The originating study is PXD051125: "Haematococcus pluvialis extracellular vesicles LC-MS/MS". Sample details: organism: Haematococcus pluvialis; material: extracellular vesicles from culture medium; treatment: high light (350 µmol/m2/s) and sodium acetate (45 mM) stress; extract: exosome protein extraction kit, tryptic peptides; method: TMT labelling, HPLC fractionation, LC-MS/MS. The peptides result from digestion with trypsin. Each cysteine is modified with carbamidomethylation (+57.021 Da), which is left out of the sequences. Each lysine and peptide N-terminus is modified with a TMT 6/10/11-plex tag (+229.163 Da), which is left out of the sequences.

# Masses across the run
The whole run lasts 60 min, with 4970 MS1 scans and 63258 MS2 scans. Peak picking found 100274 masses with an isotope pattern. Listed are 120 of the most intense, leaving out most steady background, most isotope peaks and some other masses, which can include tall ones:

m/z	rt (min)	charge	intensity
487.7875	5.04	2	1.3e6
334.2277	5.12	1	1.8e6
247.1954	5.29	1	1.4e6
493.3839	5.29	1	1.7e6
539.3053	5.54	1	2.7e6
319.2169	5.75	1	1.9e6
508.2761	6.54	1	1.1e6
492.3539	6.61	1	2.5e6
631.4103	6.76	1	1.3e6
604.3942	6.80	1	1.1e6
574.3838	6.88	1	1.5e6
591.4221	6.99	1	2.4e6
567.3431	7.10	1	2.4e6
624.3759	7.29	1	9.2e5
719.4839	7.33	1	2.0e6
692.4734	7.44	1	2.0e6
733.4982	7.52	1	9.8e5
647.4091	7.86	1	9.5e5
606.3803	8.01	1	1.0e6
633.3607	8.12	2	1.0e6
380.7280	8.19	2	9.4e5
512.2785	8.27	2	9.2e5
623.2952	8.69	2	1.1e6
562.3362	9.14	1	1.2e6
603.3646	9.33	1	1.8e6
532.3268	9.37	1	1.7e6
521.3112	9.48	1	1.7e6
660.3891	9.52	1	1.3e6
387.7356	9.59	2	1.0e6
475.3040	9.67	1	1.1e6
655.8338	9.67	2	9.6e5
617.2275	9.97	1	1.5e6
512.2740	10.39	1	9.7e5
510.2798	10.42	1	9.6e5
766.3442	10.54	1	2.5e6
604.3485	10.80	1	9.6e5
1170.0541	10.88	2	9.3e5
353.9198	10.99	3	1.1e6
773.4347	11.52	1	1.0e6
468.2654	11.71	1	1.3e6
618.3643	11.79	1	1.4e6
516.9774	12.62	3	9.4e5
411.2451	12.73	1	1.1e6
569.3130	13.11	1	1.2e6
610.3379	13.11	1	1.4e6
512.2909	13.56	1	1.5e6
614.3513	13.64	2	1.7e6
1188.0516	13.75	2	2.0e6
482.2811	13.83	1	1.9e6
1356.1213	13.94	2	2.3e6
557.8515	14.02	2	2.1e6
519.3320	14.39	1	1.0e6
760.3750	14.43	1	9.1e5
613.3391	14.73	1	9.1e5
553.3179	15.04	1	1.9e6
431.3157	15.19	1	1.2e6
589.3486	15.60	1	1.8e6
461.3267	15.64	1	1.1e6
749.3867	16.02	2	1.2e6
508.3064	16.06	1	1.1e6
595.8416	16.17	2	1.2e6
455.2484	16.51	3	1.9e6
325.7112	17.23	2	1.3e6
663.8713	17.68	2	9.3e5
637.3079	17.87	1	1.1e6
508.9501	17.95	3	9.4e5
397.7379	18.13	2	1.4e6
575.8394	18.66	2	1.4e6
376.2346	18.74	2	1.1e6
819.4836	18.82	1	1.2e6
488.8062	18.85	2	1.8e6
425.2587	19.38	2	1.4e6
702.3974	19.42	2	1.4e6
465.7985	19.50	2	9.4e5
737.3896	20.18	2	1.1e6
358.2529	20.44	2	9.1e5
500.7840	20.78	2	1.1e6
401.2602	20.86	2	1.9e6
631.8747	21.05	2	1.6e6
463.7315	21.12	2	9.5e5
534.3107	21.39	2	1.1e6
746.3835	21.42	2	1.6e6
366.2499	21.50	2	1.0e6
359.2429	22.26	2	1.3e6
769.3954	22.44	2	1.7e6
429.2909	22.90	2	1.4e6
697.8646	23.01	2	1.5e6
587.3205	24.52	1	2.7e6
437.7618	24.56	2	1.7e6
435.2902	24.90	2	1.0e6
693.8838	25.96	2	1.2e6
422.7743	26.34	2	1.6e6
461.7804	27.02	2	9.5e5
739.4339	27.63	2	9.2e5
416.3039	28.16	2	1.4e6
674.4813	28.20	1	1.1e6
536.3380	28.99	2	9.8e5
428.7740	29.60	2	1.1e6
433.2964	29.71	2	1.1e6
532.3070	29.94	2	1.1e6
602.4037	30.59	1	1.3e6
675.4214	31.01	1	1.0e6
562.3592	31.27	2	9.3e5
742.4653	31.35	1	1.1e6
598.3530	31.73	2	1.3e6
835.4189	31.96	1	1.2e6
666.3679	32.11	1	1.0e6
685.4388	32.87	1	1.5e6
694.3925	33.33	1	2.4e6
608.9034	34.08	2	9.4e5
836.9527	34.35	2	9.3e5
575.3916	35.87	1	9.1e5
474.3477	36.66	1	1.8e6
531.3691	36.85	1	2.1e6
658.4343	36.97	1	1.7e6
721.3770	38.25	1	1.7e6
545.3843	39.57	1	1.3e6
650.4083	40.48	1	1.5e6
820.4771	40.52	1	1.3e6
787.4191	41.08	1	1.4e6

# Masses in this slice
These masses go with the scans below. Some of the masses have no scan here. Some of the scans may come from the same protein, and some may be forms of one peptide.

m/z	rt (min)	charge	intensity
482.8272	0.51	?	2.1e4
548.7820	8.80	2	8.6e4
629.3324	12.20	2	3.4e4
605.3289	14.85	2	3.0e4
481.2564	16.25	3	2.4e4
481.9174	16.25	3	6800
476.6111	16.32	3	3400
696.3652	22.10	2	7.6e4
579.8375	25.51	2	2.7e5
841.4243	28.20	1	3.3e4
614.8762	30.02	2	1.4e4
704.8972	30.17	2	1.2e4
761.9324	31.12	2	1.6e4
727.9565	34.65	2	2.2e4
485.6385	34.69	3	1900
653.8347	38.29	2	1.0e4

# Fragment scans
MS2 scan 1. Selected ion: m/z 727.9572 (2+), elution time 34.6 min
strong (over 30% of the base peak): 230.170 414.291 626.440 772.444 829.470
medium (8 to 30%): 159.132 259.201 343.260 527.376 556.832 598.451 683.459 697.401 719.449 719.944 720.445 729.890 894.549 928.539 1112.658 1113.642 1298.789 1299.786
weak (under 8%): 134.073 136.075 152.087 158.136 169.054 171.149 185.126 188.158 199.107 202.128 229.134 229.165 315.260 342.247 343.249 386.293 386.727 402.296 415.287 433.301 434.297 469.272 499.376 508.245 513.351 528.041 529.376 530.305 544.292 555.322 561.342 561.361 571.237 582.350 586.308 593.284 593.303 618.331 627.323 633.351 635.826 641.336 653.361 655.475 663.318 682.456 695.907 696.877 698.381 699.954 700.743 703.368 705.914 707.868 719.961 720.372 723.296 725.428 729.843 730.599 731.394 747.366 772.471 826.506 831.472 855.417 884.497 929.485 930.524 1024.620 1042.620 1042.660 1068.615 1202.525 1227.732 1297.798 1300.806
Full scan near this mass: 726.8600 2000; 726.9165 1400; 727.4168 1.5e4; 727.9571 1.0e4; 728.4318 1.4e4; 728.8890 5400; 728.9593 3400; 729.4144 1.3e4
Putative IDs:
  IALVGPNGAGK, probability 99%
What each peak is: 433.301: y2; 561.361: y4; 772.444: y6; 386.727: y6^2; 829.470: y7; 928.539: y8; 1112.658: y10; 556.832: y10^2; 343.249: b1; 414.291: b2; 527.376: b3; 626.440: b4; 683.459: b5; 894.549: b7; 415.287: y2-H2O; 315.260: a1; 386.293: a2; 499.376: a3; 719.449: precursor-NH3^2; 230.170: cleaved tag

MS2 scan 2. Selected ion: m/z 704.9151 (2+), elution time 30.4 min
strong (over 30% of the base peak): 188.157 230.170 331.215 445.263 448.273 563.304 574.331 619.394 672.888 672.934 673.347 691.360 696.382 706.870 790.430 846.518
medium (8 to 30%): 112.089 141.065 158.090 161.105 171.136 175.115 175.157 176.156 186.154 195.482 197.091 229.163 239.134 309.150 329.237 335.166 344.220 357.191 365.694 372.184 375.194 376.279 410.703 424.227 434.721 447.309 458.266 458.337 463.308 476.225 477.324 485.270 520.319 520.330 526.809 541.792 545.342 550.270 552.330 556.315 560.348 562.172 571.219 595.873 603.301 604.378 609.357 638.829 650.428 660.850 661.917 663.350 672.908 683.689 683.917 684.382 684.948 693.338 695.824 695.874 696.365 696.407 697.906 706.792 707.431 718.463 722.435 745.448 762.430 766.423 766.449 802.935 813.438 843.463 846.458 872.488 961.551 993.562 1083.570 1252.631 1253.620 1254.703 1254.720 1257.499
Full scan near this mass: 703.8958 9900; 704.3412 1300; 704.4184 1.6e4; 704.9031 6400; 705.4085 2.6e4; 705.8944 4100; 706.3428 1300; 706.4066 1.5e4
Putative IDs:
  FADQVVGSK, probability 99%
What each peak is: 376.279: y1; 463.308: y2; 520.330: y3; 619.394: y4; 718.463: y5; 846.518: y6; 961.551: y7; 448.273: b2; 563.304: b3; 691.360: b4; 790.430: b5; 673.347: b4-H2O; 762.430: a5; 696.407: precursor-NH3^2; 230.170: cleaved tag

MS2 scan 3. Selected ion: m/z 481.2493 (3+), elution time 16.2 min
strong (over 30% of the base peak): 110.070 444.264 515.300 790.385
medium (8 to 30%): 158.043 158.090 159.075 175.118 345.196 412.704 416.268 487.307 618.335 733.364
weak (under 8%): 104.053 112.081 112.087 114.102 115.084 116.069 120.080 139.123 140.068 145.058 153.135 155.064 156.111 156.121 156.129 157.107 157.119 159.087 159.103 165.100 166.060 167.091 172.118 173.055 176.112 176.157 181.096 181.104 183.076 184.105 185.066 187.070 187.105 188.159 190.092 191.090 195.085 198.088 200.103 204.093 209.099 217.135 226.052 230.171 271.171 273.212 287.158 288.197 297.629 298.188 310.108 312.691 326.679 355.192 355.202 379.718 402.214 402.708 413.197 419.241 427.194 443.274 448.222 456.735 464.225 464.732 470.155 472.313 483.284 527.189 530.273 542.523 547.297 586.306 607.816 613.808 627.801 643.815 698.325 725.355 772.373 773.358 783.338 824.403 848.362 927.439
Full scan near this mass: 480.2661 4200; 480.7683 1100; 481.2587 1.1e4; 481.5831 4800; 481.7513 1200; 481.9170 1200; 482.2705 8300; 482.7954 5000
Putative IDs:
  DVAHGDAQMIR, probability 99%
What each peak is: 175.118: y1; 288.197: y2; 419.241: y3; 547.297: y4; 618.335: y5; 733.364: y6; 790.385: y7; 927.439: y8; 464.225: y8^2; 345.196: b1; 444.264: b2; 515.300: b3; 326.679: b4^2; 355.192: b5^2; 824.403: b6; 412.704: b6^2; 448.222: b7^2; 157.107: y1-H2O; 158.090: y1-NH3; 271.171: y2-NH3; 402.214: y3-NH3; 530.273: y4-NH3; 772.373: y7-H2O; 773.358: y7-NH3; 416.268: a2; 487.307: a3; 145.058: internal GD-CO; 159.075: internal DA-CO; 167.091: internal HG-CO; 173.055: internal GD; 187.070: internal DA; 195.085: internal HG; 200.103: internal AQ; 104.053: immonium M; 110.070: immonium H; 112.087: immonium R-NH3

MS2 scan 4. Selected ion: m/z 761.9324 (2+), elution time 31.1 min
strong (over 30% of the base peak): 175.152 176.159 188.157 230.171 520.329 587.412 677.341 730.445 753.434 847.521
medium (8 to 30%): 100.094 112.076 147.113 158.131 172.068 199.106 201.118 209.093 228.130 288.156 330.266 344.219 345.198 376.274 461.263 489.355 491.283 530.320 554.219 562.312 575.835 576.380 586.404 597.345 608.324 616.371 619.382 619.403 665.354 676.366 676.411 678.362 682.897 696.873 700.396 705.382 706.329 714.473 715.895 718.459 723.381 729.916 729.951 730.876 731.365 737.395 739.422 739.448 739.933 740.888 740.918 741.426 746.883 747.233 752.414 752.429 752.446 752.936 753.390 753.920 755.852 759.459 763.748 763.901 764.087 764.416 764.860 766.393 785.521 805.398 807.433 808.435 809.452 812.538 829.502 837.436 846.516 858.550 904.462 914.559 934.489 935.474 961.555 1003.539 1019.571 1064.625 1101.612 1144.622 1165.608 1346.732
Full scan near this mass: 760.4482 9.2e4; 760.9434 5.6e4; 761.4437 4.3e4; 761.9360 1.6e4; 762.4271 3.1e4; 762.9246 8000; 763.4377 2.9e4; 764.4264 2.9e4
Against scan 2, this peptide measures about 114.03 Da heavier. The peaks in common include scan 2's y1, y3, y4, y5, y6 and y7. Moved by the same mass: scan 2's b2 to 562.312 (b3 here), b3 to 677.341 (b4 here), b4 to 805.398 (b5 here), b5 to 904.462 (b6 here).
Putative IDs:
  NFADQVVGSK, probability 99%
What each peak is: 376.274: y1; 520.329: y3; 619.403: y4; 718.459: y5; 846.516: y6; 961.555: y7; 344.219: b1; 491.283: b2; 562.312: b3; 677.341: b4; 805.398: b5; 904.462: b6; 1003.539: b7; 829.502: y6-NH3; 752.936: precursor-H2O^2; 753.434: precursor-NH3^2; 230.171: cleaved tag

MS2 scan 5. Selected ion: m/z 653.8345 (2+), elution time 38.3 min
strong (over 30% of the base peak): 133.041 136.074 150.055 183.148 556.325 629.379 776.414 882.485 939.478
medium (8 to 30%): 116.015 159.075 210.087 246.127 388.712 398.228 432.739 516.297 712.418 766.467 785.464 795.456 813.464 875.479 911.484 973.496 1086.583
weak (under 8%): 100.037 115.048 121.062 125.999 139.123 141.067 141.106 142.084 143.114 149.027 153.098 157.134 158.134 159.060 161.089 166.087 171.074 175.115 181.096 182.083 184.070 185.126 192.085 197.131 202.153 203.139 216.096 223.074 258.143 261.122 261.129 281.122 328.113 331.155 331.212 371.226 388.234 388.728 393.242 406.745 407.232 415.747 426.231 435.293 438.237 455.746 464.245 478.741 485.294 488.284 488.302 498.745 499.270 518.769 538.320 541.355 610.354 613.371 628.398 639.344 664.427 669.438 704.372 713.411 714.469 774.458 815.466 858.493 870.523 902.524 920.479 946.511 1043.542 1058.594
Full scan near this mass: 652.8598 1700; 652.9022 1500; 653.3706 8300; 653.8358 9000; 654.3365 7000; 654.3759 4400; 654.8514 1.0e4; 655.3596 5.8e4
Putative IDs:
  TPGAVGTCLAM, probability 75%
What each peak is: 331.212: b1; 485.294: b3; 556.325: b4; 712.418: b6; 813.464: b7; 973.496: b8; 1086.583: b9; 538.320: b4-H2O; 795.456: b7-H2O

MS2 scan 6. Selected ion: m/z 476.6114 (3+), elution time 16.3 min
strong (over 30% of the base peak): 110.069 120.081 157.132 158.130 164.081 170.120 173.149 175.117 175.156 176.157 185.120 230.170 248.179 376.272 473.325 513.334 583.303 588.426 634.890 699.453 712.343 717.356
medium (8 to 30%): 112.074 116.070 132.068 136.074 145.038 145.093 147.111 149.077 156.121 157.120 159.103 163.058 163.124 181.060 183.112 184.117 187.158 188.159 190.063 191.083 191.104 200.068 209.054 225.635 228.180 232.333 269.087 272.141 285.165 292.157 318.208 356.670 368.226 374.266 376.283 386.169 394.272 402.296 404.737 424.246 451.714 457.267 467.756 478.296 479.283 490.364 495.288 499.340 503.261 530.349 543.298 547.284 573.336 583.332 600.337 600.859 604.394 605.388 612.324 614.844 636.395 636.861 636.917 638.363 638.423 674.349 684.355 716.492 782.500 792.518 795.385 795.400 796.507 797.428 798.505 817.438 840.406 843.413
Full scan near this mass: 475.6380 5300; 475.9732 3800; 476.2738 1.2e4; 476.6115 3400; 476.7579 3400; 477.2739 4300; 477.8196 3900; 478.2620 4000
Putative IDs: no reliable match

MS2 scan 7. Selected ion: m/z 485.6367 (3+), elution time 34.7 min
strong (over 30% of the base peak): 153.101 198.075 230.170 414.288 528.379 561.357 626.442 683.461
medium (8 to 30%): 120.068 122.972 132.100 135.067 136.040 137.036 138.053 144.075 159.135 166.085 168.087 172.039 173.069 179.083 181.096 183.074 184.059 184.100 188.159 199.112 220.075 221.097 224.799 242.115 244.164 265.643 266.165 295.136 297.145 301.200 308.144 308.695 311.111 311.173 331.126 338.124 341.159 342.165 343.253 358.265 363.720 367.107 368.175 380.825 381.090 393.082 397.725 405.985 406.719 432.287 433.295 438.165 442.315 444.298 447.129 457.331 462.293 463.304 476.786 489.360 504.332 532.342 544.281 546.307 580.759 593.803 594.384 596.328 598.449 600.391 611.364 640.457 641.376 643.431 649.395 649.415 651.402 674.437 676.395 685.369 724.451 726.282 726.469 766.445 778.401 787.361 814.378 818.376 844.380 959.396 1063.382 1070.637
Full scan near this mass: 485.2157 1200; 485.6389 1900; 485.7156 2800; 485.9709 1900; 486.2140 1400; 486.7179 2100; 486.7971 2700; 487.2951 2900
Same neutral mass as scan 1, at another charge and at about the same time. Recurring here: scan 1's b1, b2, b4, b5, y2 and y4.
Putative IDs:
  IALVGPNGAGK, probability 90%
What each peak is: 433.295: y2; 504.332: y3; 561.357: y4; 343.253: b1; 414.288: b2; 626.442: b4; 683.461: b5; 358.265: y1-H2O; 598.449: a4; 230.170: cleaved tag

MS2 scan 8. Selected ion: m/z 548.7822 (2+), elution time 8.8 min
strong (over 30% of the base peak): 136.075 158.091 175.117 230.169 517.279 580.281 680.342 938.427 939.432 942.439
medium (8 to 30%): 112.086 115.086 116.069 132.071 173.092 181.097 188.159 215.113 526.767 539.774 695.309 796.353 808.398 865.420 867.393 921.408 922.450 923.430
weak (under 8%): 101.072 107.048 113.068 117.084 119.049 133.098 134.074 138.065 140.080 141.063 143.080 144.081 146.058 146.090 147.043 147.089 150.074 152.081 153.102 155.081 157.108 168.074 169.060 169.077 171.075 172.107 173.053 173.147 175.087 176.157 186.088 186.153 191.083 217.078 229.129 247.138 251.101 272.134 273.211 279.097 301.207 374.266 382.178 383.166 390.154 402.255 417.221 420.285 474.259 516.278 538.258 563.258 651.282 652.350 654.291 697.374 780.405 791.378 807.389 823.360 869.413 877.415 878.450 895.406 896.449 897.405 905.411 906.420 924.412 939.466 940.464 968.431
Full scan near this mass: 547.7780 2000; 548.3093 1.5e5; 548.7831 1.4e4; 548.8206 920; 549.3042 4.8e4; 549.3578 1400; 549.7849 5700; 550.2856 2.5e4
Putative IDs:
  ATDYQGGR, probability 99%
What each peak is: 175.117: y1; 417.221: y4; 580.281: y5; 695.309: y6; 796.353: y7; 301.207: b1; 402.255: b2; 517.279: b3; 680.342: b4; 808.398: b5; 865.420: b6; 922.450: b7; 157.108: y1-H2O; 158.091: y1-NH3; 215.113: y2-NH3; 272.134: y3-NH3; 563.258: y5-NH3; 791.378: b5-NH3; 905.411: b7-NH3; 273.211: a1; 652.350: a4; 780.405: a5; 539.774: precursor-H2O^2; 186.088: internal QG; 251.101: internal DY-CO; 279.097: internal DY; 101.072: immonium Q; 112.086: immonium R-NH3; 136.075: immonium Y; 230.169: cleaved tag; 906.420: b7-NH3 iso1

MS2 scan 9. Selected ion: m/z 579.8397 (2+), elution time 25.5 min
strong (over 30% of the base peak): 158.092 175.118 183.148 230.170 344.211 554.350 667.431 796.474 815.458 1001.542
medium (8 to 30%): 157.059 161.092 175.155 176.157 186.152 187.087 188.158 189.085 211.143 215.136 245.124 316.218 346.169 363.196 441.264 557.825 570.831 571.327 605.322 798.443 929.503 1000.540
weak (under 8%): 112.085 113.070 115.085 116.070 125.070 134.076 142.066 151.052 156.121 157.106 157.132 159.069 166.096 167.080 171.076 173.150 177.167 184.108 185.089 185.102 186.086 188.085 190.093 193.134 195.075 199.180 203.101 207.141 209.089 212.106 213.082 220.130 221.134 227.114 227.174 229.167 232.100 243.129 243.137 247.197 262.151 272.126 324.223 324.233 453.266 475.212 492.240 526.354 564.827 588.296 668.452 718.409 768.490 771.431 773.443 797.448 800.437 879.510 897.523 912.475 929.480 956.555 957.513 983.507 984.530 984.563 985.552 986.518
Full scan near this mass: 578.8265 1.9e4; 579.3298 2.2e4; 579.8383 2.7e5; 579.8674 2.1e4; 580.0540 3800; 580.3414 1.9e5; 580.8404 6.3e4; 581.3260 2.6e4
Putative IDs:
  NPLLETSR, probability 99%
What each peak is: 175.118: y1; 262.151: y2; 363.196: y3; 492.240: y4; 605.322: y5; 718.409: y6; 815.458: y7; 344.211: b1; 441.264: b2; 554.350: b3; 667.431: b4; 796.474: b5; 897.523: b6; 984.563: b7; 158.092: y1-NH3; 245.124: y2-NH3; 346.169: y3-NH3; 475.212: y4-NH3; 588.296: y5-NH3; 797.448: y7-H2O; 798.443: y7-NH3; 879.510: b6-H2O; 316.218: a1; 526.354: a3; 956.555: a7; 570.831: precursor-H2O^2; 571.327: precursor-NH3^2; 161.092: internal TS-CO; 171.076: internal TS-H2O; 183.148: internal PL-CO; 189.085: internal TS; 199.180: internal LL-CO; 211.143: internal PL; 227.174: internal LL; 453.266: internal PLLE; 230.170: cleaved tag

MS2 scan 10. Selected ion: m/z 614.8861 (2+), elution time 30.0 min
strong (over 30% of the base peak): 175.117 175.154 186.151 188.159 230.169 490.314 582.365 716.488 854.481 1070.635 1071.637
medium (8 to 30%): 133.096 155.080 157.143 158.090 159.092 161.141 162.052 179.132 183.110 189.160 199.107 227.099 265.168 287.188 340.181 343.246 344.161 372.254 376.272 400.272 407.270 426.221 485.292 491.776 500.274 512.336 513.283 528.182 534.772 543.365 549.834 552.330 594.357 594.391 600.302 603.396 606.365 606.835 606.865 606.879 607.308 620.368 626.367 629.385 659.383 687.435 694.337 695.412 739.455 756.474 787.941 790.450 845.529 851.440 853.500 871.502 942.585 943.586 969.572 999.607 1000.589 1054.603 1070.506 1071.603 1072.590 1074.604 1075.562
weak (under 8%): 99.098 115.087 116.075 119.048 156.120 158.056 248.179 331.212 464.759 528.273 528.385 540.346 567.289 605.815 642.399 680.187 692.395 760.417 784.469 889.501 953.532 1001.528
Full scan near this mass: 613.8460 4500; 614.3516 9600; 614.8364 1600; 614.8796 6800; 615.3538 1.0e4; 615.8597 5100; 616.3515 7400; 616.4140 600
Putative IDs:
  GPELLNK, probability 95%
What each peak is: 376.272: y1; 490.314: y2; 603.396: y3; 716.488: y4; 845.529: y5; 942.585: y6; 287.188: b1; 513.283: b3; 626.367: b4; 739.455: b5; 853.500: b6; 485.292: a3; 606.365: precursor-NH3^2; 230.169: cleaved tag; 606.865: precursor-NH3^2 iso1

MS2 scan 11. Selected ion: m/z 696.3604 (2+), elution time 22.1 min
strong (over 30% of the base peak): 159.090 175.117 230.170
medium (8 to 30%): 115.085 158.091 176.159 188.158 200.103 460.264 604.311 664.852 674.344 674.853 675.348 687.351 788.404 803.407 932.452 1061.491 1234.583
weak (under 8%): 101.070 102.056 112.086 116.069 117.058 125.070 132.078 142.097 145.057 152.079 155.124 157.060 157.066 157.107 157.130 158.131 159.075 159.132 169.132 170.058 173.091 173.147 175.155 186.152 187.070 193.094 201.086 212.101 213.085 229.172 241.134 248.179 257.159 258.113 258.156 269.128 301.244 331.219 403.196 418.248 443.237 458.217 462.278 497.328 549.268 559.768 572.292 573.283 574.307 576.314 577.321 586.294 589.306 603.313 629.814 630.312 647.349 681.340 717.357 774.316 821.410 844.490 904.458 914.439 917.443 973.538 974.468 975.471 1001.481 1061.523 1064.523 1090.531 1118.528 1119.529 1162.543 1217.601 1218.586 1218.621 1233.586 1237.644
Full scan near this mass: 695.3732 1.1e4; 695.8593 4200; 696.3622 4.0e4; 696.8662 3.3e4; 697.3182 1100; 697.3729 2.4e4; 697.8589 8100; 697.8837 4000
Putative IDs:
  TSGEAQEWVR, probability 99%
What each peak is: 175.117: y1; 460.264: y3; 589.306: y4; 717.357: y5; 788.404: y6; 917.443: y7; 974.468: y8; 1061.491: y9; 331.219: b1; 418.248: b2; 604.311: b4; 675.348: b5; 803.407: b6; 932.452: b7; 1118.528: b8; 1217.601: b9; 157.107: y1-H2O; 158.091: y1-NH3; 257.159: y2-NH3; 443.237: y3-NH3; 586.294: b4-H2O; 914.439: b7-H2O; 576.314: a4; 647.349: a5; 904.458: a7; 1090.531: a8; 687.351: precursor-H2O^2; 159.075: internal GE-CO; 173.091: internal EA-CO; 187.070: internal GE; 200.103: internal AQ; 201.086: internal EA; 101.070: immonium Q; 102.056: immonium E; 112.086: immonium R-NH3; 159.090: immonium W; 230.170: cleaved tag; 1119.529: b8 iso1

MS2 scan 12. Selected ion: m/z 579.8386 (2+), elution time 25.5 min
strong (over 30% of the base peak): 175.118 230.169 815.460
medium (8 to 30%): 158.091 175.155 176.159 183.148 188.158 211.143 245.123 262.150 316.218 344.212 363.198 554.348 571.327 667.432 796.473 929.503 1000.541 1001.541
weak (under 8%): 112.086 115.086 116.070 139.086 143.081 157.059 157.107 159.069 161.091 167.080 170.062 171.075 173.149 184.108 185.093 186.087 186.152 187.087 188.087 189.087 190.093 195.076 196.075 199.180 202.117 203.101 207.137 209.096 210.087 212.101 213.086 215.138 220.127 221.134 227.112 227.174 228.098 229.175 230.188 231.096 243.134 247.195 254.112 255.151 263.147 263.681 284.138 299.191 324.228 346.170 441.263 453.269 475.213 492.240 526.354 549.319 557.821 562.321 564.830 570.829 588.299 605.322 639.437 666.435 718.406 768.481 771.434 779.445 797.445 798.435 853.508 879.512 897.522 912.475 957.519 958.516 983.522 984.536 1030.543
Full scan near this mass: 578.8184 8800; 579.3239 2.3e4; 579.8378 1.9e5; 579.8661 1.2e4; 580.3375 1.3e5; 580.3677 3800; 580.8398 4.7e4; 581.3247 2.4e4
Same precursor as scan 9 and at about the same time. Recurring here: scan 9's b6, y1, y2, y3, y4, y5, y6 and y7.
Putative IDs:
  NPLLETSR, probability 99%
What each peak is: 175.118: y1; 262.150: y2; 363.198: y3; 492.240: y4; 605.322: y5; 718.406: y6; 815.460: y7; 344.212: b1; 441.263: b2; 554.348: b3; 667.432: b4; 796.473: b5; 897.522: b6; 157.107: y1-H2O; 158.091: y1-NH3; 245.123: y2-NH3; 346.170: y3-NH3; 475.213: y4-NH3; 588.299: y5-NH3; 797.445: y7-H2O; 798.435: y7-NH3; 779.445: b5-NH3; 879.512: b6-H2O; 316.218: a1; 526.354: a3; 639.437: a4; 768.481: a5; 570.829: precursor-H2O^2; 571.327: precursor-NH3^2; 161.091: internal TS-CO; 171.075: internal TS-H2O; 183.148: internal PL-CO; 189.087: internal TS; 199.180: internal LL-CO; 203.101: internal ET-CO; 211.143: internal PL; 213.086: internal ET-H2O; 215.138: internal LE-CO; 227.174: internal LL; 231.096: internal ET; 243.134: internal LE; 324.228: internal PLL; 453.269: internal PLLE; 112.086: immonium R-NH3; 230.169: cleaved tag

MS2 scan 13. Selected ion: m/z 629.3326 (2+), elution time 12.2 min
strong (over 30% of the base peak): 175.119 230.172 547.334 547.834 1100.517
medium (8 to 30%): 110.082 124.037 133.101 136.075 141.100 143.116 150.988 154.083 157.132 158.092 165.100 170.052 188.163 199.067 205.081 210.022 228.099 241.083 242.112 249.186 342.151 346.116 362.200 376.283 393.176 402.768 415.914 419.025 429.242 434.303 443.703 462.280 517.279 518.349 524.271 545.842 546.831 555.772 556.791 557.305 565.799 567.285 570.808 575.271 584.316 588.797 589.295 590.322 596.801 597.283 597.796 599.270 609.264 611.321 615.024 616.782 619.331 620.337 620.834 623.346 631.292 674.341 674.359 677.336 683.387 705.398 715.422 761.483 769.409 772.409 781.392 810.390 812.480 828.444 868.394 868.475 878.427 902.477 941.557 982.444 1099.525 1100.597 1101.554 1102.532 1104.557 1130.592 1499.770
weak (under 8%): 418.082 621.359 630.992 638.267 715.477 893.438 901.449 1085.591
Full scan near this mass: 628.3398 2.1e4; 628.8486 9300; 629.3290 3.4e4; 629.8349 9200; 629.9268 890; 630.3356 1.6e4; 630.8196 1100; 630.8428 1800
Putative IDs:
  CANVPPGSAR, probability 50%
What each peak is: 175.119: y1; 584.316: y6; 683.387: y7; 868.475: y9; 575.271: b3; 674.341: b4; 158.092: y1-NH3; 567.285: y6-NH3; 362.200: a1; 620.337: precursor-H2O^2; 230.172: cleaved tag

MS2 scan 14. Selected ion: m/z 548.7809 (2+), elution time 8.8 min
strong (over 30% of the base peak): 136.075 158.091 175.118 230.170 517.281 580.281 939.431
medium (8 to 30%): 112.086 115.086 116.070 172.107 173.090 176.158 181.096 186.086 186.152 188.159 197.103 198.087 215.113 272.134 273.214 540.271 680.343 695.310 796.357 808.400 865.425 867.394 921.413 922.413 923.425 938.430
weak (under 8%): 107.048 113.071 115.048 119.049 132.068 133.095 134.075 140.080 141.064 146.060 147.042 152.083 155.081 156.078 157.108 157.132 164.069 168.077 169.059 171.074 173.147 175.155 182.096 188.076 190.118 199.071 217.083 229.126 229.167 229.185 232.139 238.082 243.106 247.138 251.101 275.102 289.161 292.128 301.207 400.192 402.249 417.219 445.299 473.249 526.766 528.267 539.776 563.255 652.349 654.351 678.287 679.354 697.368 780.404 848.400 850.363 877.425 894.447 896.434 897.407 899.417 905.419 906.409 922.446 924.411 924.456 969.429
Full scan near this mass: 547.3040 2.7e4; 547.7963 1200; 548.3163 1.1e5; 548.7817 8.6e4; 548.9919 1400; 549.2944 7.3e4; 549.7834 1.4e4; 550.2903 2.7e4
The same precursor as scan 8 and at about the same time. The peaks in common include that scan's b5, b6, b7, y1, y4, y5, y6 and y7.
Putative IDs:
  ATDYQGGR, probability 99%
What each peak is: 175.118: y1; 232.139: y2; 289.161: y3; 417.219: y4; 580.281: y5; 695.310: y6; 796.357: y7; 301.207: b1; 517.281: b3; 680.343: b4; 808.400: b5; 865.425: b6; 922.446: b7; 157.108: y1-H2O; 158.091: y1-NH3; 215.113: y2-NH3; 272.134: y3-NH3; 400.192: y4-NH3; 563.255: y5-NH3; 678.287: y6-NH3; 848.400: b6-NH3; 905.419: b7-NH3; 273.214: a1; 652.349: a4; 780.404: a5; 894.447: a7; 539.776: precursor-H2O^2; 540.271: precursor-NH3^2; 186.086: internal QG; 199.071: internal TD-H2O; 217.083: internal TD; 243.106: internal QGG; 292.128: internal YQ; 112.086: immonium R-NH3; 136.075: immonium Y; 230.170: cleaved tag

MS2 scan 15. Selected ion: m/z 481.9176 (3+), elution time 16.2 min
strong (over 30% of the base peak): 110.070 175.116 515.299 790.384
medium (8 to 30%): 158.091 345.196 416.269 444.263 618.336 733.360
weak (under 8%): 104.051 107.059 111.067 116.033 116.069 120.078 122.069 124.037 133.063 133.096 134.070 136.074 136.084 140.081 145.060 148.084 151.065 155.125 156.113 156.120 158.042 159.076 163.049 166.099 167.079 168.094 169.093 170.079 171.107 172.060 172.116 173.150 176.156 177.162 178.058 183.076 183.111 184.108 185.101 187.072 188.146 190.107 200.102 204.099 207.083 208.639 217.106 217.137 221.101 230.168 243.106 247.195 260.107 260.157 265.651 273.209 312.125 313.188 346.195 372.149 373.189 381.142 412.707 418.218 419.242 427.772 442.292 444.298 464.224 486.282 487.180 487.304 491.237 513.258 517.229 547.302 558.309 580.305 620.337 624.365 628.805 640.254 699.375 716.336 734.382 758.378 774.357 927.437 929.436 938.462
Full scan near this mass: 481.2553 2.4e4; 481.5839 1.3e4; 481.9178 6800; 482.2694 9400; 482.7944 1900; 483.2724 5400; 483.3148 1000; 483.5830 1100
Putative IDs:
  DVAHGDAQMIR via the M+2 peak, probability 99%
What each peak is: 175.116: y1; 419.242: y3; 547.302: y4; 618.336: y5; 733.360: y6; 790.384: y7; 927.437: y8; 464.224: y8^2; 345.196: b1; 444.263: b2; 515.299: b3; 412.707: b6^2; 158.091: y1-NH3; 716.336: y6-NH3; 416.269: a2; 487.304: a3; 159.076: internal DA-CO; 187.072: internal DA; 200.102: internal AQ; 260.107: internal QM; 372.149: internal GDAQ; 373.189: internal QMI; 104.051: immonium M; 110.070: immonium H; 230.168: cleaved tag

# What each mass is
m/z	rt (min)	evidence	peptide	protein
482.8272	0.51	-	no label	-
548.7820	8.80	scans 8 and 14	ATDYQGGR	Thioredoxin domain-containing protein (A0A699ZEF3)
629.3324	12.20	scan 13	CANVPPGSAR (uncertain)	Golgi apparatus protein 1 (A0A699YL69), if the peptide is right
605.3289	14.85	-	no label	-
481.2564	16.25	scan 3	DVAHGDAQMIR	Golgi apparatus protein 1 (A0A699YL69)
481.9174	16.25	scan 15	DVAHGDAQMIR via the M+2 peak	Golgi apparatus protein 1 (A0A699YL69)
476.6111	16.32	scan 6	no label	-
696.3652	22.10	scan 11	TSGEAQEWVR	R1 protein, alpha-glucan water dikinase (A0A699YL92)
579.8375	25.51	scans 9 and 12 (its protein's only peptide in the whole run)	NPLLETSR	Enoyl-ACP reductase (A0A699ZH17) (rests on one peptide)
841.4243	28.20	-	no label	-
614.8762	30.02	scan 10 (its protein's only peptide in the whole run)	GPELLNK	AAA domain-containing protein (A0A699YVZ1) (rests on one peptide)
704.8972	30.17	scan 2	FADQVVGSK	Thioredoxin domain-containing protein (A0A699ZEF3)
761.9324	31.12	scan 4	NFADQVVGSK	Thioredoxin domain-containing protein (A0A699ZEF3)
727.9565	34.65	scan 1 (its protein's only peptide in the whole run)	IALVGPNGAGK	ABC transporter domain-containing protein (A0A699ZFL2) (rests on one peptide)
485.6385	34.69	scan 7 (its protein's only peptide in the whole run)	IALVGPNGAGK	ABC transporter domain-containing protein (A0A699ZFL2) (rests on one peptide)
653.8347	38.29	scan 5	TPGAVGTCLAM (uncertain)	Golgi apparatus protein 1 (A0A699YL69), if the peptide is right

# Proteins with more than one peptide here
- Scans 2, 4, 8 and 14: 3 peptides of Thioredoxin domain-containing protein (HaLaN_13857, A0A699ZEF3, Haematococcus lacustris). These scans cover residues 126-133 and 197-206 of its 291 residues.